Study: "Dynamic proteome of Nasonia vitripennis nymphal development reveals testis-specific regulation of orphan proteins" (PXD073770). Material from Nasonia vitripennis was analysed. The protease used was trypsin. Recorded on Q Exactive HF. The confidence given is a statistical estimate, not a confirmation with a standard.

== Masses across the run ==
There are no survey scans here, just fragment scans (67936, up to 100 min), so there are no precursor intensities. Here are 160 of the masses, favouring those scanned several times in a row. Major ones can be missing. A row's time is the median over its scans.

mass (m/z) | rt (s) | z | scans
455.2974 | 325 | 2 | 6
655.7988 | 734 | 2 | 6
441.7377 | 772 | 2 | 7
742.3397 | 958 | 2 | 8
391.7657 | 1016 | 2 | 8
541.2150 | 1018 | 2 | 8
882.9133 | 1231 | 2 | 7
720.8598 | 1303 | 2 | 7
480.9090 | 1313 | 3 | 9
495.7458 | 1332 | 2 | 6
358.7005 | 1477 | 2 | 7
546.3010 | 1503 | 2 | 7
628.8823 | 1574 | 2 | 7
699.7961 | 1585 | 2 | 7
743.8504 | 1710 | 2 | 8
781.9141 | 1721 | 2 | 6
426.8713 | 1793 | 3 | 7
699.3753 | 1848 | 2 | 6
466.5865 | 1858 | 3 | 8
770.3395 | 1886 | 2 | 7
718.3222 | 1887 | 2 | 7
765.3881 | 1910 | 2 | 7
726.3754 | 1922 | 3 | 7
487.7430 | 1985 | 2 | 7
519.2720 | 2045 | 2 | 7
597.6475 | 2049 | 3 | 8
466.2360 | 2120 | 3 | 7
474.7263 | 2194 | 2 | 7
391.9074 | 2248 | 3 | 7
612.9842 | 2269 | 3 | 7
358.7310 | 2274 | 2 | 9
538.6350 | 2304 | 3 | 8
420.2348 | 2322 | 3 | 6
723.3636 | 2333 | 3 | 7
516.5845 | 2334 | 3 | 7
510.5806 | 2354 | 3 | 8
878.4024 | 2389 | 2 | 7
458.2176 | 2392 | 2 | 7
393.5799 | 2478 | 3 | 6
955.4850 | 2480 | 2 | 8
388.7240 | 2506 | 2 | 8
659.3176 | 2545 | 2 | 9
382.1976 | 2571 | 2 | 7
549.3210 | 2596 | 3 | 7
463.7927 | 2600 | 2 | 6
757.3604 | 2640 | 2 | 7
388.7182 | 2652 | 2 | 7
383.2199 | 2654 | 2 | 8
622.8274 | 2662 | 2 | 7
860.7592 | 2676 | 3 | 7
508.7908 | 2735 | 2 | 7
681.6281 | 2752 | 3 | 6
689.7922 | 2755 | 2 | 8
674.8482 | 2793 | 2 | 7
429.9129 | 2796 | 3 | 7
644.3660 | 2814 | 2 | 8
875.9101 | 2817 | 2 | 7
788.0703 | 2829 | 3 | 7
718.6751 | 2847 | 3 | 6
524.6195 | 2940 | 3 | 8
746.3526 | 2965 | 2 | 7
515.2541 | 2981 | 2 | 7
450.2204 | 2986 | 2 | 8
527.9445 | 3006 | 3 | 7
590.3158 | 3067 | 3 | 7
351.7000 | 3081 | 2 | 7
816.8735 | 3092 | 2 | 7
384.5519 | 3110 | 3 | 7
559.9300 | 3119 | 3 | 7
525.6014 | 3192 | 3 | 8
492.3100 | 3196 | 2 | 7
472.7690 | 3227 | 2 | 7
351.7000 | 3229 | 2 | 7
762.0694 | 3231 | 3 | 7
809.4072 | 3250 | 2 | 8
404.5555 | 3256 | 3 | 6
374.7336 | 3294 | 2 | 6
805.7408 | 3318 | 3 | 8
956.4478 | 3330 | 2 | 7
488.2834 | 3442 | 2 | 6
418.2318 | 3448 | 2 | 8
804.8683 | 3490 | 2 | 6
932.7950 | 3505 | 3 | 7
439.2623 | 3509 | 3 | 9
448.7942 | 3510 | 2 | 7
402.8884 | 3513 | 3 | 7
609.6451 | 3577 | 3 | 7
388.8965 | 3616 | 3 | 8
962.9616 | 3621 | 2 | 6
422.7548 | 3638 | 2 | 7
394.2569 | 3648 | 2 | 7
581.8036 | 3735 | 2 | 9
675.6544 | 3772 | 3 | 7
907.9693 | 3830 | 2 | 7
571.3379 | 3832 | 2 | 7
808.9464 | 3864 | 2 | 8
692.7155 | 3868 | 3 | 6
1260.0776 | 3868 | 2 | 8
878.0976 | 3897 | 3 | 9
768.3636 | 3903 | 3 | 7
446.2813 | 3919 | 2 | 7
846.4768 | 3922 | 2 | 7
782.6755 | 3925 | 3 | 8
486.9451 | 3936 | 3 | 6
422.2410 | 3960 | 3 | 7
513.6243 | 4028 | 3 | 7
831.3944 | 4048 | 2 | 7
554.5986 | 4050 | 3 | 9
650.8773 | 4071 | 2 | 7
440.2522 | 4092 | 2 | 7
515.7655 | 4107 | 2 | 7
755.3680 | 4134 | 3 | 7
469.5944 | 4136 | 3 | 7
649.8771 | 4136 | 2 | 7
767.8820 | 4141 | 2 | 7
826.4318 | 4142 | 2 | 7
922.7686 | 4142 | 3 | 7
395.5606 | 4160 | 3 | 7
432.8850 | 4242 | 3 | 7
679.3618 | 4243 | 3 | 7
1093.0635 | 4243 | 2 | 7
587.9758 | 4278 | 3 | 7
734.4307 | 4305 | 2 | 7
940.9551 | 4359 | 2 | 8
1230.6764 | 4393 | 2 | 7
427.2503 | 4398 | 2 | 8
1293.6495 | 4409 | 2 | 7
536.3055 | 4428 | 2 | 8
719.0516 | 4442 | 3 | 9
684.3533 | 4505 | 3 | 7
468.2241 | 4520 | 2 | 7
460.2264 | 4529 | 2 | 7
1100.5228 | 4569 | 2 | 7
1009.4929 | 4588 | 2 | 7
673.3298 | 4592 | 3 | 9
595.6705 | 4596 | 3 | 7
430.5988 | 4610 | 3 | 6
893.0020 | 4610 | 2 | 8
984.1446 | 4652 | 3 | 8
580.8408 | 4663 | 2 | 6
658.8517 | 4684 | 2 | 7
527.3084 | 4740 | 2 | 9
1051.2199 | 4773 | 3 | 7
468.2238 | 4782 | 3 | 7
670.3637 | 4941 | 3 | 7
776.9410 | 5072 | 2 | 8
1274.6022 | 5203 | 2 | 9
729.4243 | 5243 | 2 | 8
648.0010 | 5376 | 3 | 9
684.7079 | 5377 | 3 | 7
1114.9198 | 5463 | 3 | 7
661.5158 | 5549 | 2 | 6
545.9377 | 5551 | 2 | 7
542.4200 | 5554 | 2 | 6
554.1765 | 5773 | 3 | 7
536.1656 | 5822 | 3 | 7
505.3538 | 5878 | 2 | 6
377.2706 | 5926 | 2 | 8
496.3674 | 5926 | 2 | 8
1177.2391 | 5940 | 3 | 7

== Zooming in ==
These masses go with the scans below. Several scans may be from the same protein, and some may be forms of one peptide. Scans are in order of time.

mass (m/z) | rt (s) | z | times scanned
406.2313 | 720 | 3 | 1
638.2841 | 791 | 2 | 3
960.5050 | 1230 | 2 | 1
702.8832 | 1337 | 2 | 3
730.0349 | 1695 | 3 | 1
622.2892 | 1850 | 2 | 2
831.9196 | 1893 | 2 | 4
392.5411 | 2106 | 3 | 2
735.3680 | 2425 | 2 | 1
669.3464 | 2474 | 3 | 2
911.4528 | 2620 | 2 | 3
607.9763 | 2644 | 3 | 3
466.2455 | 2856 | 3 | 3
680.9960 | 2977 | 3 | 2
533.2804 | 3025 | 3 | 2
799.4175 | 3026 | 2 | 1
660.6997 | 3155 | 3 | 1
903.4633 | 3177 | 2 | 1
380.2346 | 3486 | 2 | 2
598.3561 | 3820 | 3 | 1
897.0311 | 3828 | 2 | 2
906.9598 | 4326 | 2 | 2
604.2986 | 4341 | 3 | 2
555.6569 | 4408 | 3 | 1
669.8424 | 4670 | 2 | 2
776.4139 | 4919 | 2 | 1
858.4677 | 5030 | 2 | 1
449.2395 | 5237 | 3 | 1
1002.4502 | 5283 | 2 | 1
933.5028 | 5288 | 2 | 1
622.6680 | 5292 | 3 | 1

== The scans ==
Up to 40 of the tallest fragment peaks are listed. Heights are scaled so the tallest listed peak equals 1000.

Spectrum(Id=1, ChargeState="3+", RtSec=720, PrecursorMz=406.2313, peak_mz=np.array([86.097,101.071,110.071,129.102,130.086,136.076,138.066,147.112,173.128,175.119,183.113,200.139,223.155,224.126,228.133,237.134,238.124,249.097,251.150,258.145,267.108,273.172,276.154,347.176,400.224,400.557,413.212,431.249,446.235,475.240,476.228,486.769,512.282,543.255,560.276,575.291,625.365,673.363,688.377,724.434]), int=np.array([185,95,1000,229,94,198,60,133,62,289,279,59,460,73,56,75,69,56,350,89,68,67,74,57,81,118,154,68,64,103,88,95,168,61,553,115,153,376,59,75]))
Best hit: QVQHVIVHEK (near certain)
Peak identities: imm L/I = 86.097; a1 = 101.071; imm H = 110.071; y1-H2O = 129.102; y1-NH3 = 130.086; y1 = 147.112; a2 = 200.139; b2 = 228.133; internal HV = 237.134; b4-H2O^2 = 238.124; internal HE-H2O = 249.097; y2-H2O = 258.145; internal HE = 267.108; y2 = 276.154; parent-H2O^3 = 400.224; parent-NH3^3 = 400.557; y3 = 413.212; y7^2 = 431.249; b4-H2O = 475.240; b4-NH3 = 476.228; y8-NH3^2 = 486.769; y4 = 512.282; b5-NH3 = 575.291; y5 = 625.365; b6-NH3 = 688.377; y6 = 724.434

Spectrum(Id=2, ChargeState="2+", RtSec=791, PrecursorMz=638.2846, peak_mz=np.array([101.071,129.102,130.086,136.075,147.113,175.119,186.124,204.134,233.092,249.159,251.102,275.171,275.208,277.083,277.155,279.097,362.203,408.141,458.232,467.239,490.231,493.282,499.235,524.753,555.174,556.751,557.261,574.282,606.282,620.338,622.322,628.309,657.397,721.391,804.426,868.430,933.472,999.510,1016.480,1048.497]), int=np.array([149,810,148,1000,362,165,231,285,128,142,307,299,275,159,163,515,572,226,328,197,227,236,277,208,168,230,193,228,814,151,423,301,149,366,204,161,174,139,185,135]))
Best hit: YDEM(ox)VEAM(ox)KK (near certain)
Peak identities: y1-H2O = 129.102; y1-NH3 = 130.086; imm Y = 136.075; y1 = 147.113; a2 = 251.102; y2 = 275.208; internal EM(ox) = 277.083; b2 = 279.097; b3 = 408.141; y8-CH4SO^2 = 467.239; y8-H2O^2 = 490.231; y4 = 493.282; y8^2 = 499.235; y9-CH4SO^2 = 524.753; b4 = 555.174; y9^2 = 556.751; parent-CH4SO^2 = 606.282; y5 = 622.322; y6-CH4SO = 657.397; y6 = 721.391; y7-CH4SO = 804.426; y7 = 868.430; y8-CH4SO = 933.472; y9-CH4SO = 1048.497

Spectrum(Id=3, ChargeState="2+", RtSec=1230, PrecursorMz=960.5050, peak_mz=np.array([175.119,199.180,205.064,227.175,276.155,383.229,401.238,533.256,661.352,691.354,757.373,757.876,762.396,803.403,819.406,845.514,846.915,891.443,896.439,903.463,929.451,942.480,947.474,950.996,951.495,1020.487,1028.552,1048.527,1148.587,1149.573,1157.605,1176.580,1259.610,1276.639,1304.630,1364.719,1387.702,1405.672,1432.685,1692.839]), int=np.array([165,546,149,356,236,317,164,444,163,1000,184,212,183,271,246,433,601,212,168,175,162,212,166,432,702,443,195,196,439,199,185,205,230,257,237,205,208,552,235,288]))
Best hit: IISSIEQKEETKGAEEK via the M+1 peak (near certain)
Peak identities: a2 = 199.180; b2 = 227.175; y2 = 276.155; b4-H2O = 383.229; b4 = 401.238; y5 = 533.256; y6 = 661.352; y7 = 762.396; y14^2 = 803.403; y15^2 = 846.915; y8 = 891.443; y16^2 = 903.463; parent-H2O^2 = 950.996; parent-NH3^2 = 951.495; y9 = 1020.487; b9 = 1028.552; y10 = 1148.587; b10 = 1157.605; y11-NH3 = 1259.610; y11 = 1276.639; y12 = 1405.672; y15 = 1692.839

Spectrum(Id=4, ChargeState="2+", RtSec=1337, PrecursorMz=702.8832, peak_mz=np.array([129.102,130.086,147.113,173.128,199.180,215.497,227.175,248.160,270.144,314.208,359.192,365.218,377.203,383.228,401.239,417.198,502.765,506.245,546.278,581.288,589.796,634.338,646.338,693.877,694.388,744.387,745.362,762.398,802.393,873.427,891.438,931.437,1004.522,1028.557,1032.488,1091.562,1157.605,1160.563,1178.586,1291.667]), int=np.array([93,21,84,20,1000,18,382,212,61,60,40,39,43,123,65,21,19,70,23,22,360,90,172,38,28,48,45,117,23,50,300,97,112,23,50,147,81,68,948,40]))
Best hit: IISSIEQKEETK (near certain)
Peak identities: y1-H2O = 129.102; y1-NH3 = 130.086; y1 = 147.113; a2 = 199.180; b2 = 227.175; y2 = 248.160; b3 = 314.208; y3-H2O = 359.192; y3 = 377.203; b4-H2O = 383.228; b4 = 401.239; internal SSIE = 417.198; y8^2 = 502.765; y4 = 506.245; y9^2 = 546.278; y10-NH3^2 = 581.288; y10^2 = 589.796; y5 = 634.338; y11^2 = 646.338; parent-H2O^2 = 693.877; y6-H2O = 744.387; y6-NH3 = 745.362; y6 = 762.398; y7-H2O = 873.427; y7 = 891.438; y8 = 1004.522; b9 = 1028.557; y9 = 1091.562; b10 = 1157.605; y10-H2O = 1160.563; y10 = 1178.586; y11 = 1291.667

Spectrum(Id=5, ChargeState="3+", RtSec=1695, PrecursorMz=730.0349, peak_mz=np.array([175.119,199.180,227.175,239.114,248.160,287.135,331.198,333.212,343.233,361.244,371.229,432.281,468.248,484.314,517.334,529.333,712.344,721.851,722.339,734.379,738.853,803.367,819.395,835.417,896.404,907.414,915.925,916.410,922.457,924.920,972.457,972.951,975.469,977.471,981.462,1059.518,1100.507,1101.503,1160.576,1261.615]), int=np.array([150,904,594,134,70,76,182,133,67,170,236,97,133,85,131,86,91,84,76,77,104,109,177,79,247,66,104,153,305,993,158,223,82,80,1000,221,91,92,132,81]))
Best hit: IIIGGEETNTTHSTTTQQTR (near certain)
Peak identities: y1 = 175.119; a2 = 199.180; b2 = 227.175; internal TH = 239.114; y6 = 734.379; y13^2 = 738.853; y16^2 = 896.404; y17-NH3^2 = 916.410; y8 = 922.457; y17^2 = 924.920; y18-H2O^2 = 972.457; y18-NH3^2 = 972.951; y18^2 = 981.462; y9 = 1059.518; y10 = 1160.576; y11 = 1261.615

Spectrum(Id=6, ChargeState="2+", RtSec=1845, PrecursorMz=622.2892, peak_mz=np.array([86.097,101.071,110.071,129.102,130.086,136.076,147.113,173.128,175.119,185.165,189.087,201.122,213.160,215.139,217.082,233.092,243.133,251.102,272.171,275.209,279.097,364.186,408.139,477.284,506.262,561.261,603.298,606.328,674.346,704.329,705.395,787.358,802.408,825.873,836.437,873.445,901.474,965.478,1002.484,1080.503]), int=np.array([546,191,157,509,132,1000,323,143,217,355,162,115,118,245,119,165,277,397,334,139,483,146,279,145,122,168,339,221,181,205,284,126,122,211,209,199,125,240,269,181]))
Relative to scan 2, the neutral mass is about 31.99 Da lighter. The peaks in common include that scan's b2, b3, y1 and y2. Moved by the same mass: scan 2's y7 to 836.437.
Best hit: YDEMVEAMKK (near certain)
Peak identities: y1-H2O = 129.102; y1-NH3 = 130.086; imm Y = 136.076; y1 = 147.113; a2 = 251.102; y2 = 275.209; b2 = 279.097; b3 = 408.139; y4 = 477.284; y5 = 606.328; y6 = 705.395; y7 = 836.437; y8 = 965.478; y9 = 1080.503

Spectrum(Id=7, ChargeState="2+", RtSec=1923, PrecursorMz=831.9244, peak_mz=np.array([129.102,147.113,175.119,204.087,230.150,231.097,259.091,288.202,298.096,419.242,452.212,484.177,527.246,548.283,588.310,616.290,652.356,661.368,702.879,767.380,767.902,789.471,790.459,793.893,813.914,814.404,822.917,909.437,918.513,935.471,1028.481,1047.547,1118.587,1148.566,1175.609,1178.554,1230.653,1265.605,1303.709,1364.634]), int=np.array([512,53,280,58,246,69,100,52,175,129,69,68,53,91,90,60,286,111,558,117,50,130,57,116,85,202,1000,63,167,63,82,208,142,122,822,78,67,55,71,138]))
Best hit: EETKGAEEKLEMIR (near certain)
Peak identities: y1 = 175.119; internal TK = 230.150; a2 = 231.097; b2 = 259.091; y2 = 288.202; y3 = 419.242; b5-H2O = 527.246; y4 = 548.283; y10^2 = 588.310; b6 = 616.290; y11^2 = 652.356; y5 = 661.368; y12^2 = 702.879; y6 = 789.471; parent-H2O^2 = 822.917; y7 = 918.513; y8 = 1047.547; y9 = 1118.587; y10 = 1175.609; y11 = 1303.709

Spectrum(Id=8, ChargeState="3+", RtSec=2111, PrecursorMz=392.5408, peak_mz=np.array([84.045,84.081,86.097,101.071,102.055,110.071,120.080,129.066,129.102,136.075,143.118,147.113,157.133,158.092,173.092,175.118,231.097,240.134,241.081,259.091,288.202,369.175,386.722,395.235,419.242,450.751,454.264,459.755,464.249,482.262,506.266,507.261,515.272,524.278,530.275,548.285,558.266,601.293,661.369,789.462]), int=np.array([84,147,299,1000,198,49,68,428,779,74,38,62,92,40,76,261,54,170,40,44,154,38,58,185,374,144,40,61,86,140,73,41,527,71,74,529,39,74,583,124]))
Relative to scan 7, the neutral mass is about 487.23 Da lighter. The peaks in common include that scan's y1, y2, y3, y4, y5 and y6.
Best hit: GAEEKLEMIR (near certain)
Peak identities: imm E-H2O = 84.045; imm K-NH3 = 84.081; imm L/I = 86.097; a2 = 101.071; imm E = 102.055; b2 = 129.066; y1-NH3 = 158.092; y1 = 175.118; internal EE-CO = 231.097; internal EE-H2O = 241.081; internal EE = 259.091; y2 = 288.202; y6-NH3^2 = 386.722; y6^2 = 395.235; y3 = 419.242; y7-H2O^2 = 450.751; y7^2 = 459.755; y8-H2O^2 = 515.272; y8^2 = 524.278; y4-H2O = 530.275; y4 = 548.285; y5 = 661.369; y6 = 789.462

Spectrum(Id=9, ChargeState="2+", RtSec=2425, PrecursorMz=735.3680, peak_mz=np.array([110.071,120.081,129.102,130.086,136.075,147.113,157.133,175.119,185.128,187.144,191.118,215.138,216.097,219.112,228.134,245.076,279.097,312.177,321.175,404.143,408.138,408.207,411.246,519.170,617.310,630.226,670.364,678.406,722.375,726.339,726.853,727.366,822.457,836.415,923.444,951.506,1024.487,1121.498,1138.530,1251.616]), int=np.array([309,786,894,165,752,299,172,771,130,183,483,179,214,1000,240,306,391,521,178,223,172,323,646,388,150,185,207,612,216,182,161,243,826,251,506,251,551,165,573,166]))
Best hit: FALNTSNSNLSSSK (near certain)
Peak identities: imm F = 120.081; y1-H2O = 129.102; y1-NH3 = 130.086; y1 = 147.113; a2 = 191.118; b2 = 219.112; y3 = 321.175; y4 = 408.207; y12-H2O^2 = 617.310; y7 = 722.375; parent-NH3^2 = 726.853; y8 = 836.415; y9 = 923.444; y10 = 1024.487; y11-NH3 = 1121.498; y11 = 1138.530; y12 = 1251.616

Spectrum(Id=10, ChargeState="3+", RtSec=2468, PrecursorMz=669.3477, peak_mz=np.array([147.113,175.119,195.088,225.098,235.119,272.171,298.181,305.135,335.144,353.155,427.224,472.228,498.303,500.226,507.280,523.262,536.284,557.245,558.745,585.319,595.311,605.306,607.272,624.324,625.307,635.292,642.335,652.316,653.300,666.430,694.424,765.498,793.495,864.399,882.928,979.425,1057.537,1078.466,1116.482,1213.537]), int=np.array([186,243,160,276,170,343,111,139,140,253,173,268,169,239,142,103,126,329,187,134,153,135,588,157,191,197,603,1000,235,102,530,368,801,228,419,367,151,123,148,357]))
Best hit: RVELPVVPHDSC(cam)QNSLR (near certain)
Peak identities: y1 = 175.119; b5^2 = 298.181; b4 = 498.303; y9^2 = 558.745; y10^2 = 607.272; a6 = 666.430; b6 = 694.424; a7 = 765.498; b7 = 793.495; y7 = 864.399; y8 = 979.425; y9 = 1116.482; y10 = 1213.537

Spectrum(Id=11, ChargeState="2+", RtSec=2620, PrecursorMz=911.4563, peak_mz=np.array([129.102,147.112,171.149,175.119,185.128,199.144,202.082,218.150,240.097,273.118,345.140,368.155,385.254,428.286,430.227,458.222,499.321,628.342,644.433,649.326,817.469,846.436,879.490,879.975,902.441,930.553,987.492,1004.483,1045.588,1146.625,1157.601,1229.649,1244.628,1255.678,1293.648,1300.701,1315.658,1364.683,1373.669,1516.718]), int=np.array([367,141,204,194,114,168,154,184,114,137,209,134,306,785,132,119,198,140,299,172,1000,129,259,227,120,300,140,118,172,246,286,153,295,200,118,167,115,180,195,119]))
Best hit: AASDIAM(ox)TDLPPTHPIR (very likely)
Peak identities: y1 = 175.119; b4 = 345.140; y3 = 385.254; a5 = 430.227; b5 = 458.222; y7 = 817.469; parent-H2O^2 = 902.441; y8 = 930.553; y9 = 1045.588; y10 = 1146.625; y11 = 1293.648; y12-CH4SO = 1300.701; y12 = 1364.683; b14-CH4SO = 1373.669; b15-H2O = 1516.718

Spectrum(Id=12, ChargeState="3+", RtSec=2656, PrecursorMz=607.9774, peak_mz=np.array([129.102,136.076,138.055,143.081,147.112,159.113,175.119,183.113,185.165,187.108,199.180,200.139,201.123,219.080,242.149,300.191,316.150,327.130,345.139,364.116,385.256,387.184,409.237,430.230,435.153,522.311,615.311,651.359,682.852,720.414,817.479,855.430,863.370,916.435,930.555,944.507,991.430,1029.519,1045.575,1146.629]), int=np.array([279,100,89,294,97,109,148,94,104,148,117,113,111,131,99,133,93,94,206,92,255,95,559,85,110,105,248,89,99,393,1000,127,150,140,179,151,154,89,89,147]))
Same neutral mass as scan 11, at another charge. Recurring here: scan 11's b4, y1, y3, y8, y9 and y10.
Best hit: AASDIAM(ox)TDLPPTHPIR (near certain)
Peak identities: b2 = 143.081; y1 = 175.119; internal AM(ox) = 219.080; internal SDI = 316.150; b4-H2O = 327.130; b4 = 345.139; internal M(ox)TD = 364.116; y3 = 385.256; internal ASDI = 387.184; y7^2 = 409.237; internal AM(ox)TD = 435.153; y4 = 522.311; y12^2 = 682.852; y6 = 720.414; y8 = 930.555; y9 = 1045.575; y10 = 1146.629
Likely co-fragmented peptide: SVLVSDPVDER (2+, m/z 608.31): b2 = 187.108; b3 = 300.191; y5 = 615.311; y8 = 916.435; y9 = 1029.519

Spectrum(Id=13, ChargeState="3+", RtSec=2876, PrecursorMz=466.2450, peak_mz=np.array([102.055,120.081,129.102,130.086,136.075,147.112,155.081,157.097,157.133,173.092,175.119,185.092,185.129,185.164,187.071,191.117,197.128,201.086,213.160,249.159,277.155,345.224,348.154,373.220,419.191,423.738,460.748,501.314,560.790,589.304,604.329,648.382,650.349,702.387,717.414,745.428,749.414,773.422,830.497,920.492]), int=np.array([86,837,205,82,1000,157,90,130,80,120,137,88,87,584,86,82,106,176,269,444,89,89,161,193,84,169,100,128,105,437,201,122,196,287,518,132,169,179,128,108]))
Best hit: YLAEFAIGNDRK (near certain)
Peak identities: imm E = 102.055; imm F = 120.081; y1-H2O = 129.102; y1-NH3 = 130.086; imm Y = 136.075; y1 = 147.112; internal LA-CO = 157.133; internal AE-CO = 173.092; internal LA = 185.129; internal AE = 201.086; a2 = 249.159; b2 = 277.155; internal AEF = 348.154; internal AEFA = 419.191; y8^2 = 460.748; y10^2 = 560.790; y5 = 589.304; y6 = 702.387; y7 = 773.422; y8 = 920.492

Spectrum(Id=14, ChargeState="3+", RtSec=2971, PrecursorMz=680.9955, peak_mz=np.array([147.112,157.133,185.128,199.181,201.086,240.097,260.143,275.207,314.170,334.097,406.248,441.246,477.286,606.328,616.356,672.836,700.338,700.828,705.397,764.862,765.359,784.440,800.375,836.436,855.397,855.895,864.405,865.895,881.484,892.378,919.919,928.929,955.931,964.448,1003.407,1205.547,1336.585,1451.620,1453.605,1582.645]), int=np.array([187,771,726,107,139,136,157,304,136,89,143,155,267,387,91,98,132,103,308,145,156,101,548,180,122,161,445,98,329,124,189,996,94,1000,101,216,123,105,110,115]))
Against scan 6, this peptide measures about 797.40 Da heavier. The peaks in common include that scan's y1, y2, y4, y5, y6 and y7. Shifted by that mass: scan 6's b3 to 1205.547 (b10 here).
Best hit: LAEQAERYDEMVEAMKK (near certain)
Peak identities: y1 = 147.112; a2 = 157.133; b2 = 185.128; internal AE = 201.086; internal MK = 260.143; y2 = 275.207; b3 = 314.170; y3 = 406.248; y4 = 477.286; y5 = 606.328; y11^2 = 700.338; y6 = 705.397; y12^2 = 764.862; y12^2+i = 765.359; y13^2 = 800.375; y7 = 836.436; y14-H2O^2 = 855.397; y14-NH3^2 = 855.895; y14^2 = 864.405; y15-H2O^2 = 919.919; y15^2 = 928.929; y16-NH3^2 = 955.931; y16^2 = 964.448; b10 = 1205.547; b11 = 1336.585

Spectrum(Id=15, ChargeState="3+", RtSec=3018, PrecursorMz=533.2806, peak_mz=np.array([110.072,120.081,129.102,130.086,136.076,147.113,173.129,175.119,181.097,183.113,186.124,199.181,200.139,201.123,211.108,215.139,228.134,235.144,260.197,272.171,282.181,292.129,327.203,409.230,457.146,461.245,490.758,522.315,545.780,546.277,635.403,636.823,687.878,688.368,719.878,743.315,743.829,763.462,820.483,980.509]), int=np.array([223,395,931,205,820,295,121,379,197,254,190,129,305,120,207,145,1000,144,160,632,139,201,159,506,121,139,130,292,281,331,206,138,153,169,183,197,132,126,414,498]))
Best hit: LNVYQC(cam)GGALIHPR (near certain)
Peak identities: imm H = 110.072; imm Y = 136.076; y1 = 175.119; a2 = 200.139; b2-NH3 = 211.108; b2 = 228.134; y2 = 272.171; internal YQ = 292.129; b3 = 327.203; y3 = 409.230; y9^2 = 490.758; y4 = 522.315; y10-NH3^2 = 546.277; y5 = 635.403; y7 = 763.462; y8 = 820.483; y9 = 980.509

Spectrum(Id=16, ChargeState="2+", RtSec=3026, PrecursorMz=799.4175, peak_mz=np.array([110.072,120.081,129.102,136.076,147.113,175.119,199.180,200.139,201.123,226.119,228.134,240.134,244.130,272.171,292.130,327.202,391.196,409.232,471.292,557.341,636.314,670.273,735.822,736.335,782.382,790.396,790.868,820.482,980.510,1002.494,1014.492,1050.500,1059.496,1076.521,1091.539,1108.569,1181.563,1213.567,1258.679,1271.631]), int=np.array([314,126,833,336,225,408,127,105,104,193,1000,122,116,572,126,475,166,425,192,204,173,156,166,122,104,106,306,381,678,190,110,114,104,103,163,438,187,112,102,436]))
The same neutral mass as scan 15, at another charge and at about the same time. Shared peaks include that scan's b2, b3, y1, y2, y3, y8 and y9.
Best hit: LNVYQC(cam)GGALIHPR (near certain)
Peak identities: imm H = 110.072; imm Y = 136.076; y1 = 175.119; a2 = 200.139; b2 = 228.134; y2 = 272.171; internal YQ = 292.130; b3 = 327.202; internal VYQ = 391.196; y3 = 409.232; y11^2 = 636.314; y8 = 820.482; y9 = 980.510; b10-NH3 = 1059.496; b10 = 1076.521; y10-NH3 = 1091.539; y10 = 1108.569; y11 = 1271.631

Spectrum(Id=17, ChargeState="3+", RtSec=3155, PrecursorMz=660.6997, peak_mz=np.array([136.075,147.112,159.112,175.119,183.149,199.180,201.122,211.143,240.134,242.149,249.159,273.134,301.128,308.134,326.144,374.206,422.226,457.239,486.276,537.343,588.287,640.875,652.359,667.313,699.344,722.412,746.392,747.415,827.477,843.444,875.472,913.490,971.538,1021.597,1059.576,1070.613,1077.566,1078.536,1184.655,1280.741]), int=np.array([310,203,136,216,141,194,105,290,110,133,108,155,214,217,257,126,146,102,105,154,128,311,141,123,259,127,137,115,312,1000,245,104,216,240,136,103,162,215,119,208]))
Best hit: unknown
Part of the spectrum fits: TSHPLYPLVKPFNNVPR (3+, m/z 660.37): y1 = 175.119; b3 = 326.144; b6 = 699.344; y6 = 746.392; y7 = 843.444; y8 = 971.538; y9 = 1070.613; y11 = 1280.741

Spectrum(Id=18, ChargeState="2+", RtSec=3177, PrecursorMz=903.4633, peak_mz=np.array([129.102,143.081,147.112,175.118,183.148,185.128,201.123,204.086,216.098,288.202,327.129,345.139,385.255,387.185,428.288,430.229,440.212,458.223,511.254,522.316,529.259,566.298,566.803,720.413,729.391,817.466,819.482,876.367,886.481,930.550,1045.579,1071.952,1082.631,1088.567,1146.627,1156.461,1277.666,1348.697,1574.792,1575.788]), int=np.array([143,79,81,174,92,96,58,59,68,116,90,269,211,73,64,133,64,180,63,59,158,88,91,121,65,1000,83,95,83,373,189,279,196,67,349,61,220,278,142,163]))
Compared with scan 11, this peptide measures about 15.99 Da lighter. Shared peaks include scan 11's b4, b5, y1, y3, y7, y8, y9 and y10. Moved by the same mass: that scan's y11 to 1277.666, y12 to 1348.697.
Best hit: AASDIAMTDLPPTHPIR (near certain)
Peak identities: b2 = 143.081; y1 = 175.118; internal IA = 185.128; y2 = 288.202; b4-H2O = 327.129; b4 = 345.139; y3 = 385.255; internal ASDI = 387.185; a5 = 430.229; b5-H2O = 440.212; b5 = 458.223; b6-H2O = 511.254; y4 = 522.316; b6 = 529.259; y6 = 720.413; y7 = 817.466; b9 = 876.367; y8 = 930.550; y9 = 1045.579; y10 = 1146.627; y11 = 1277.666; y12 = 1348.697

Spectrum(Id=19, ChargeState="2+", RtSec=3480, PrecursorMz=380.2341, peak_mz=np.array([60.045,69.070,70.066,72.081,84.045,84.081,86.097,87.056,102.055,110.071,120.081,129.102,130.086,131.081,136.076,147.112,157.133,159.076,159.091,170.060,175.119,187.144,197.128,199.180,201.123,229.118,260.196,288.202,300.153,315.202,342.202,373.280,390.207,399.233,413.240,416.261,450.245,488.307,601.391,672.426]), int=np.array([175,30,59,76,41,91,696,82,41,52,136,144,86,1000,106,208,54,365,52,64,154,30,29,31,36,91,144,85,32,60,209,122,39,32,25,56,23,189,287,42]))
Best hit: SALDLLK (toss-up); alternatively SAIDLLK (toss-up)
Peak identities, taking the likeliest candidate: a1 = 60.045; imm K-NH3 = 84.081; imm L/I = 86.097; y1-H2O = 129.102; y1-NH3 = 130.086; a2 = 131.081; y1 = 147.112; b2 = 159.076; internal LD-CO = 201.123; internal LD = 229.118; y2 = 260.196; internal ALD = 300.153; internal LDL = 342.202; y3 = 373.280; internal ALDL = 413.240; y4 = 488.307; y5 = 601.391; y6 = 672.426

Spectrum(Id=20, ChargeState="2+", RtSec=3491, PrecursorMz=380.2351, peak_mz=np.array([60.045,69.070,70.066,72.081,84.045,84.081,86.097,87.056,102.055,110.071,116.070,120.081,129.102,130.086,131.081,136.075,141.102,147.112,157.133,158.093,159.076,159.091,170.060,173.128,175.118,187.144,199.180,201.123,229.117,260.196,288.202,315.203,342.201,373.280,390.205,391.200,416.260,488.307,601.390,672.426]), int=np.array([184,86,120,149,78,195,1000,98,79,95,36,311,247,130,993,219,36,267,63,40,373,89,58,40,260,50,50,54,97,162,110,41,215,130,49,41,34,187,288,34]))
Best hit: SALDLLK (toss-up); alternatively SAIDLLK (toss-up)
Peak identities, taking the likeliest candidate: a1 = 60.045; imm K-NH3 = 84.081; imm L/I = 86.097; y1-H2O = 129.102; y1-NH3 = 130.086; a2 = 131.081; y1 = 147.112; b2 = 159.076; internal LD-CO = 201.123; internal LD = 229.117; y2 = 260.196; internal LDL = 342.201; y3 = 373.280; y4 = 488.307; y5 = 601.390; y6 = 672.426

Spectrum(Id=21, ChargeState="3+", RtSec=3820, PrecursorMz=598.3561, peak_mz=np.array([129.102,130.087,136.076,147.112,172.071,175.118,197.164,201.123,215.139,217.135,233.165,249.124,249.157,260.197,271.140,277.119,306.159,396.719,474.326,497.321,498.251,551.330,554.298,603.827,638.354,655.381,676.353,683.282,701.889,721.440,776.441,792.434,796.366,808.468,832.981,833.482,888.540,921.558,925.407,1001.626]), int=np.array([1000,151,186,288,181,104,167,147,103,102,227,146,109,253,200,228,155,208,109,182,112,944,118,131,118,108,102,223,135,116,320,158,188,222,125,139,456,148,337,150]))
Best hit: KIVEANHLSDVITILK (near certain)
Peak identities: y1-H2O = 129.102; y1-NH3 = 130.087; y1 = 147.112; y2 = 260.197; b7^2 = 396.719; y4 = 474.326; b10^2 = 554.298; b11^2 = 603.827; b6-NH3 = 638.354; b6 = 655.381; b13-H2O^2 = 701.889; y14^2 = 776.441; b7 = 792.434; y15^2 = 832.981; y15^2+i = 833.482; y8 = 888.540; y9 = 1001.626

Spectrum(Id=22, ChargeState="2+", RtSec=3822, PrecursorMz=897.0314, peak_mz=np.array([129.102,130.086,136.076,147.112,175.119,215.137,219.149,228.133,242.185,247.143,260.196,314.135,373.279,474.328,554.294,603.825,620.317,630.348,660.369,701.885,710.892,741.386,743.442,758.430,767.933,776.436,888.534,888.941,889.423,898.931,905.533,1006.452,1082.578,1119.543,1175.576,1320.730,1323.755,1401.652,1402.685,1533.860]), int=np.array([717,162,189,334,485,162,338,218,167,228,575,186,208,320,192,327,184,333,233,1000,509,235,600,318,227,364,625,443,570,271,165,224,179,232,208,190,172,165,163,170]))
Same neutral mass as scan 21, in a different charge state and at about the same time. The peaks in common include that scan's b10^2, b11^2, y1, y2, y4, y8 and y14^2.
Best hit: KIVEANHLSDVITILK (near certain)
Peak identities: y1-H2O = 129.102; y1-NH3 = 130.086; y1 = 147.112; internal IT = 215.137; b2 = 242.185; y2 = 260.196; y3 = 373.279; y4 = 474.328; b10^2 = 554.294; b11^2 = 603.825; b12^2 = 660.369; b13-H2O^2 = 701.885; b13^2 = 710.892; b14-H2O^2 = 758.430; y14-NH3^2 = 767.933; y14^2 = 776.436; y8 = 888.534; y12 = 1323.755; b14 = 1533.860

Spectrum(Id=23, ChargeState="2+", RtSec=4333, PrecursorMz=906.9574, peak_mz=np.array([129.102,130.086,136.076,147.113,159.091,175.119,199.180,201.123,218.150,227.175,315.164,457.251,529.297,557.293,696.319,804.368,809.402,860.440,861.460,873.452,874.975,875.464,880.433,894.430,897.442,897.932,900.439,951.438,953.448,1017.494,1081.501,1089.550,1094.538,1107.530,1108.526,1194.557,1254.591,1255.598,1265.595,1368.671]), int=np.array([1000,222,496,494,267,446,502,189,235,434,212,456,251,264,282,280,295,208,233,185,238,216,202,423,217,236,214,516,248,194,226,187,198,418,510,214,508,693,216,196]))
Best hit: KGEEIFGVFSMEPNAR via the M+2 peak (very likely)
Peak identities: y1 = 175.119; b3 = 315.164; y4 = 457.251; a5 = 529.297; b5 = 557.293; y7 = 804.368; b8 = 860.440; parent-NH3^2 = 897.442; y8 = 951.438; b10 = 1094.538; y10 = 1107.530; y10+i = 1108.526; y11 = 1254.591; y11+i = 1255.598

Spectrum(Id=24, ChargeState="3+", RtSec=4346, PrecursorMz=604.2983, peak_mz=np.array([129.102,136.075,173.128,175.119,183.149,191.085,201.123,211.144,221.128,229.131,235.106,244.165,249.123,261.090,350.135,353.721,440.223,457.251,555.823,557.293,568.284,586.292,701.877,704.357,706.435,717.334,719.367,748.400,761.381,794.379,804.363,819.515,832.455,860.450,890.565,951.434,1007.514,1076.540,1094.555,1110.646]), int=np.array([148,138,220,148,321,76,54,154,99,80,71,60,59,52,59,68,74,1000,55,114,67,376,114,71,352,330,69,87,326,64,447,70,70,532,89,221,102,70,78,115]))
Best hit: KGEEIFGVFSMEPNAR (near certain)
Peak identities: y1 = 175.119; y4^2 = 229.131; internal FS = 235.106; internal ME = 261.090; y4-NH3 = 440.223; y4 = 457.251; b5 = 557.293; y5-H2O = 568.284; y5 = 586.292; b6 = 704.357; y6 = 717.334; b7 = 761.381; y7 = 804.363; a8 = 832.455; b8 = 860.450; y8 = 951.434; b9 = 1007.514; b10-H2O = 1076.540; b10 = 1094.555

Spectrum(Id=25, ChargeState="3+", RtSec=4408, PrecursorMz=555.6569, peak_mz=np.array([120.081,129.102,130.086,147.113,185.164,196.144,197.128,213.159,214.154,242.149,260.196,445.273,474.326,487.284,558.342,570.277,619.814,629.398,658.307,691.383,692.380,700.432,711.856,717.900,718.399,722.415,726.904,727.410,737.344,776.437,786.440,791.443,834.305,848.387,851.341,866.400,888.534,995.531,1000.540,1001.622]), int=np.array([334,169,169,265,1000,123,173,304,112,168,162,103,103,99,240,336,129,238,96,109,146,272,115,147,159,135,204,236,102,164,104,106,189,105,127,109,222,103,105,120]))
Against scan 21, the neutral mass is about 128.10 Da lighter. Recurring here: scan 21's y1, y2, y4, y8, y9 and y14^2.
Best hit: IVEANHLSDVITILK (near certain)
Peak identities: y1-H2O = 129.102; y1-NH3 = 130.086; y1 = 147.113; a2 = 185.164; b2 = 213.159; y2 = 260.196; y4 = 474.326; y13-H2O^2 = 717.900; y13-NH3^2 = 718.399; y13^2 = 726.904; y13^2+i = 727.410; y14^2 = 776.437; y8 = 888.534; y9 = 1001.622

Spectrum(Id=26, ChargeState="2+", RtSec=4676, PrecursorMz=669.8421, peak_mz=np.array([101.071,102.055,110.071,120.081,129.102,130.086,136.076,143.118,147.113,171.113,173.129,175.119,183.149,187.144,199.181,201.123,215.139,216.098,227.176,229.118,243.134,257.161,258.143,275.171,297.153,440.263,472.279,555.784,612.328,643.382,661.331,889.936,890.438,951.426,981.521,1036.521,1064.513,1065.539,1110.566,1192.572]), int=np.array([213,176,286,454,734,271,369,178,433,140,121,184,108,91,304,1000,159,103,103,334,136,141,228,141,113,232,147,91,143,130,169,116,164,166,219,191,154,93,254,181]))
Best hit: KQQNYAPAYQK (long shot); alternatively TNDC(cam)FVTIALGK (long shot)
Peak identities, taking the likeliest candidate: imm Q = 101.071; y1-H2O = 129.102; y1-NH3 = 130.086; imm Y = 136.076; y1 = 147.113; b2 = 257.161; y2-NH3 = 258.143; y2 = 275.171; parent-NH3^2 = 661.331; a9 = 1036.521; b9 = 1064.513; b10 = 1192.572

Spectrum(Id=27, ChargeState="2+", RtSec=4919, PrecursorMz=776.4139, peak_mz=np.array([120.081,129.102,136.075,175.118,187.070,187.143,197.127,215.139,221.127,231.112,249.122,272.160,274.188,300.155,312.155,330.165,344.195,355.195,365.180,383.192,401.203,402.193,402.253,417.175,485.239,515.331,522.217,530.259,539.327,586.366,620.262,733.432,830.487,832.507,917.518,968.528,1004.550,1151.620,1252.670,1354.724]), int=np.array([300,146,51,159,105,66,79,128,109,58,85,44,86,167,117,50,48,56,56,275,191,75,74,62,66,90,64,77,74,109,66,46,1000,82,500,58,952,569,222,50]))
Best hit: ADLTFSSPFALQVR (near certain)
Peak identities: imm F = 120.081; y1 = 175.118; b2 = 187.070; internal LT-CO = 187.143; internal LT-H2O = 197.127; internal LT = 215.139; internal TF-CO = 221.127; internal TF-H2O = 231.112; internal TF = 249.122; a3 = 272.160; y2 = 274.188; b3 = 300.155; internal DLT-H2O = 312.155; internal DLT = 330.165; b4-H2O = 383.192; b4 = 401.203; y4 = 515.331; b5-H2O = 530.259; y5 = 586.366; y6 = 733.432; y7 = 830.487; y8 = 917.518; y9 = 1004.550; y10 = 1151.620; y11 = 1252.670

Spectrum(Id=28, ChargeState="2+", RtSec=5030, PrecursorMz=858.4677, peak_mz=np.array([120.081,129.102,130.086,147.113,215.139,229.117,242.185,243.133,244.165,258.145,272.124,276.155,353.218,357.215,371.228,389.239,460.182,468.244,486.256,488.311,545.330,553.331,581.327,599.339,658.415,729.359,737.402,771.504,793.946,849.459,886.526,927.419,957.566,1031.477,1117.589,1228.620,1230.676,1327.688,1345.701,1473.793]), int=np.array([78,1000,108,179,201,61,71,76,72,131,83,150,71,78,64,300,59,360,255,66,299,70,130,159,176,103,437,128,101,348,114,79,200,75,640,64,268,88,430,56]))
Best hit: ELKDIC(cam)ADILGVLEK (near certain)
Peak identities: y1-H2O = 129.102; y1-NH3 = 130.086; y1 = 147.113; a2 = 215.139; internal DI = 229.117; internal LK = 242.185; b2 = 243.133; y2-H2O = 258.145; y2 = 276.155; b3-H2O = 353.218; internal LKD = 357.215; b3 = 371.228; y3 = 389.239; internal DIC(cam)A = 460.182; b4-H2O = 468.244; b4 = 486.256; y4 = 488.311; y5 = 545.330; b5-H2O = 581.327; b5 = 599.339; y6 = 658.415; y13^2 = 737.402; y7 = 771.504; y14^2 = 793.946; parent-H2O^2 = 849.459; y8 = 886.526; b8-H2O = 927.419; y9 = 957.566; y10 = 1117.589; b11 = 1228.620; y11 = 1230.676; b12 = 1327.688; y12 = 1345.701; y13 = 1473.793

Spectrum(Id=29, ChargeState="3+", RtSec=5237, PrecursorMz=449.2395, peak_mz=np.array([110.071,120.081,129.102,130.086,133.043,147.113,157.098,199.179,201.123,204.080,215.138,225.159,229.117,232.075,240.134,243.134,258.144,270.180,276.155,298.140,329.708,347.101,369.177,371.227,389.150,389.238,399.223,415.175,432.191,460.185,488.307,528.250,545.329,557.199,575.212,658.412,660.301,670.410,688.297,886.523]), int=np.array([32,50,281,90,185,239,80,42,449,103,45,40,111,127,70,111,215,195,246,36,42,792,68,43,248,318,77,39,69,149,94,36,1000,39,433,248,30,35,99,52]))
Compared with scan 28, the neutral mass is about 370.22 Da lighter. Shared peaks include that scan's y1, y2, y3, y4, y5, y6 and y8. Moved by the same mass: that scan's b5 to 229.117 (b2 here).
Best hit: DIC(cam)ADILGVLEK (near certain)
Peak identities: y1-H2O = 129.102; y1-NH3 = 130.086; imm C(cam) = 133.043; y1 = 147.113; internal GV = 157.098; a2 = 201.123; internal C(cam)A-CO = 204.080; internal LE-CO = 215.138; b2 = 229.117; internal C(cam)A = 232.075; internal LE = 243.134; y2-H2O = 258.144; internal LGV = 270.180; y2 = 276.155; y6^2 = 329.708; internal C(cam)AD = 347.101; y3-H2O = 371.227; b3 = 389.150; y3 = 389.238; internal DILG = 399.223; a4 = 432.191; b4 = 460.185; y4 = 488.307; y5 = 545.329; b5-H2O = 557.199; b5 = 575.212; y6 = 658.412; a6 = 660.301; b6 = 688.297; y8 = 886.523

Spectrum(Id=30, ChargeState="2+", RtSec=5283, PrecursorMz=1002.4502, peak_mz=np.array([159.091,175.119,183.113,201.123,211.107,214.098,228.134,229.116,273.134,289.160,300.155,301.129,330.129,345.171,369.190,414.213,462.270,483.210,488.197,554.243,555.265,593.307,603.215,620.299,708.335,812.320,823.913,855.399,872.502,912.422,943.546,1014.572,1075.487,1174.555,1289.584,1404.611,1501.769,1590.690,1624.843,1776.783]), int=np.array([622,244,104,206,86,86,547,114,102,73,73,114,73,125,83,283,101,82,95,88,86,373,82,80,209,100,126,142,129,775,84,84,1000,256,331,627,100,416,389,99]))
Best hit: INWWDDVYGFDMSSIR (near certain)
Peak identities: imm W = 159.091; y1 = 175.119; internal SI-H2O = 183.113; internal SI = 201.123; b2-NH3 = 211.107; b2 = 228.134; internal NW-CO = 273.134; internal NW = 301.129; internal DDV = 330.129; b3 = 414.213; y4 = 462.270; y5 = 593.307; internal WWDD = 603.215; y6 = 708.335; y7 = 855.399; y8 = 912.422; y9 = 1075.487; y10 = 1174.555; y11 = 1289.584; y12 = 1404.611; y13 = 1590.690; y14 = 1776.783

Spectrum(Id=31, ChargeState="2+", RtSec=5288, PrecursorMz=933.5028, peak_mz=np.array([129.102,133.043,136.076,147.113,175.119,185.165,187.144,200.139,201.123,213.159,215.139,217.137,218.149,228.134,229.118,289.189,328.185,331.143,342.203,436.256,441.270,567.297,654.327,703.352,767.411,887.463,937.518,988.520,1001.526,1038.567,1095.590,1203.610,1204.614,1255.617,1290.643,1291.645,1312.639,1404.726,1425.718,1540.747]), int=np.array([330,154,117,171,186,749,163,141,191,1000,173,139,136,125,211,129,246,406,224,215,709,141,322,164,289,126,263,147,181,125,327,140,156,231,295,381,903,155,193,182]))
Best hit: IVLDIGC(cam)GTGILSMFAAK (very likely)
Peak identities: y1-H2O = 129.102; imm C(cam) = 133.043; y1 = 147.113; a2 = 185.165; y2-H2O = 200.139; y2-NH3 = 201.123; b2 = 213.159; y2 = 218.149; internal LD = 229.118; y3 = 289.189; internal VLD = 328.185; internal LDI = 342.203; y4 = 436.256; b4 = 441.270; y5 = 567.297; y6 = 654.327; y7 = 767.411; y9 = 937.518; y10 = 1038.567; y11 = 1095.590; y12 = 1255.617; y13 = 1312.639; y14 = 1425.718; y15 = 1540.747
Likely co-fragmented peptide: AVC(cam)MLSNTTAIAEAWAR (2+, m/z 932.96): y1 = 175.119; b3 = 331.143; y6 = 703.352; y9 = 988.520; y11 = 1203.610; y12 = 1290.643

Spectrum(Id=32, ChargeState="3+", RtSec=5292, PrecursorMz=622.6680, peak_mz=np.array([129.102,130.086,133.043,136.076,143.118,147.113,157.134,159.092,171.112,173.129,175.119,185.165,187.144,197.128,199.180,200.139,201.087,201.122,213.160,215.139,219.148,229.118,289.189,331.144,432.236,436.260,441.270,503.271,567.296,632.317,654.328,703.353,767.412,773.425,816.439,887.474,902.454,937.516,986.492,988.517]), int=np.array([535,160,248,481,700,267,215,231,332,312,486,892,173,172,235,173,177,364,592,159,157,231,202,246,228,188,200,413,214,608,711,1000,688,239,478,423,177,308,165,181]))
The same neutral mass as scan 31, at another charge and at about the same time. The peaks in common include that scan's b4, y1, y3, y4, y5, y6, y7 and y9.
Best hit: IVLDIGC(cam)GTGILSMFAAK (near certain)
Peak identities: y1-H2O = 129.102; y1-NH3 = 130.086; imm C(cam) = 133.043; y1 = 147.113; a2 = 185.165; y2-H2O = 200.139; y2-NH3 = 201.122; b2 = 213.160; y3 = 289.189; internal IGC(cam) = 331.144; y8-NH3^2 = 432.236; y4 = 436.260; b4 = 441.270; y5 = 567.296; y6 = 654.328; y7 = 767.412; y9 = 937.516; b10 = 986.492

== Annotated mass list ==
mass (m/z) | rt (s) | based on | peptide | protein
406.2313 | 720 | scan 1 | QVQHVIVHEK | Phenoloxidase-activating factor 2 (A0A7M6ULQ6)
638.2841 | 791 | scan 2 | YDEM(ox)VEAM(ox)KK | 14-3-3 protein epsilon (A0A7M7H8P9)
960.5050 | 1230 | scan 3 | IISSIEQKEETKGAEEK via the M+1 peak | 14-3-3 protein epsilon (A0A7M7H8P9)
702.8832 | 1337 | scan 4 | IISSIEQKEETK | 14-3-3 protein epsilon (A0A7M7H8P9)
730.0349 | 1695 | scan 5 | IIIGGEETNTTHSTTTQQTR | Rab11 family-interacting protein 1 (A0A7M7GCH2)
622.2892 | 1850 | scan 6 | YDEMVEAMKK | 14-3-3 protein epsilon (A0A7M7H8P9)
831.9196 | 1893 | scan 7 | EETKGAEEKLEMIR | 14-3-3 protein epsilon (A0A7M7H8P9)
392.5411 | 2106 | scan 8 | GAEEKLEMIR | 14-3-3 protein epsilon (A0A7M7H8P9)
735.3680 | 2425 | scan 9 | FALNTSNSNLSSSK | Rab11 family-interacting protein 1 (A0A7M7GCH2)
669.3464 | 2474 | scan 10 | RVELPVVPHDSC(cam)QNSLR | Phenoloxidase-activating factor 2 (A0A7M6ULQ6)
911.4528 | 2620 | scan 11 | AASDIAM(ox)TDLPPTHPIR | 14-3-3 protein epsilon (A0A7M7H8P9)
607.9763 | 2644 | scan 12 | AASDIAM(ox)TDLPPTHPIR | 14-3-3 protein epsilon (A0A7M7H8P9)
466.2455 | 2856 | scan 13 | YLAEFAIGNDRK | 14-3-3 protein epsilon (A0A7M7H8P9)
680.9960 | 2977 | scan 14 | LAEQAERYDEMVEAMKK | 14-3-3 protein epsilon (A0A7M7H8P9)
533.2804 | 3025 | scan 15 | LNVYQC(cam)GGALIHPR | Phenoloxidase-activating factor 2 (A0A7M6ULQ6)
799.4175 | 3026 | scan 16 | LNVYQC(cam)GGALIHPR | Phenoloxidase-activating factor 2 (A0A7M6ULQ6)
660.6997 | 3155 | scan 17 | no label | -
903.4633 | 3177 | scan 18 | AASDIAMTDLPPTHPIR | 14-3-3 protein epsilon (A0A7M7H8P9)
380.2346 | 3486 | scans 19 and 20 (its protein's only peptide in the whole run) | SALDLLK (I or L uncertain) | NB-ARC domain-containing protein (A0A7M7H451) (rests on one peptide)
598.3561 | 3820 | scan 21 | KIVEANHLSDVITILK | type I protein arginine methyltransferase (A0A7M7M1N1)
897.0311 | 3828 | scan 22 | KIVEANHLSDVITILK | type I protein arginine methyltransferase (A0A7M7M1N1)
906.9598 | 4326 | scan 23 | KGEEIFGVFSMEPNAR via the M+2 peak | type I protein arginine methyltransferase (A0A7M7M1N1)
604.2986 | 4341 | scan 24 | KGEEIFGVFSMEPNAR | type I protein arginine methyltransferase (A0A7M7M1N1)
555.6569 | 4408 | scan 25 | IVEANHLSDVITILK | type I protein arginine methyltransferase (A0A7M7M1N1)
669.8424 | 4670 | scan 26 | KQQNYAPAYQK (only a guess) | -
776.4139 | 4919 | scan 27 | ADLTFSSPFALQVR | type I protein arginine methyltransferase (A0A7M7M1N1)
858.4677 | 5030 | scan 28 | ELKDIC(cam)ADILGVLEK | 14-3-3 protein epsilon (A0A7M7H8P9)
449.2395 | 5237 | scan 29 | DIC(cam)ADILGVLEK | 14-3-3 protein epsilon (A0A7M7H8P9)
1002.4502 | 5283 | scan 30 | INWWDDVYGFDMSSIR | type I protein arginine methyltransferase (A0A7M7M1N1)
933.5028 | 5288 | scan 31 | IVLDIGC(cam)GTGILSMFAAK | type I protein arginine methyltransferase (A0A7M7M1N1)
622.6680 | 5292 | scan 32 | IVLDIGC(cam)GTGILSMFAAK | type I protein arginine methyltransferase (A0A7M7M1N1)

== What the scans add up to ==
- Scans 1, 10, 15 and 16: 3 peptides of Phenoloxidase-activating factor 2 (100114842, A0A7M6ULQ6). These scans cover residues 196-209, 248-257 and 321-337 of its 431 residues.
- Scans 2, 3, 4, 6, 7, 8, 11, 12, 13, 14, 18, 28 and 29: 10 peptides of 14-3-3 protein epsilon (100114066, A0A7M7H8P9). These scans cover residues 13-29, 62-83, 92-106, 131-142 and 154-170 of its 261 residues.
- Scans 5 and 9: 2 peptides of Rab11 family-interacting protein 1 (100123720, A0A7M7GCH2). These scans cover residues 308-321 and 433-452 of its 525 residues.
- Scans 21, 22, 23, 24, 25, 27, 30, 31 and 32: 6 peptides of type I protein arginine methyltransferase (A0A7M7M1N1). These scans cover residues 102-119, 139-154, 226-241, 276-289 and 340-355 of its 384 residues.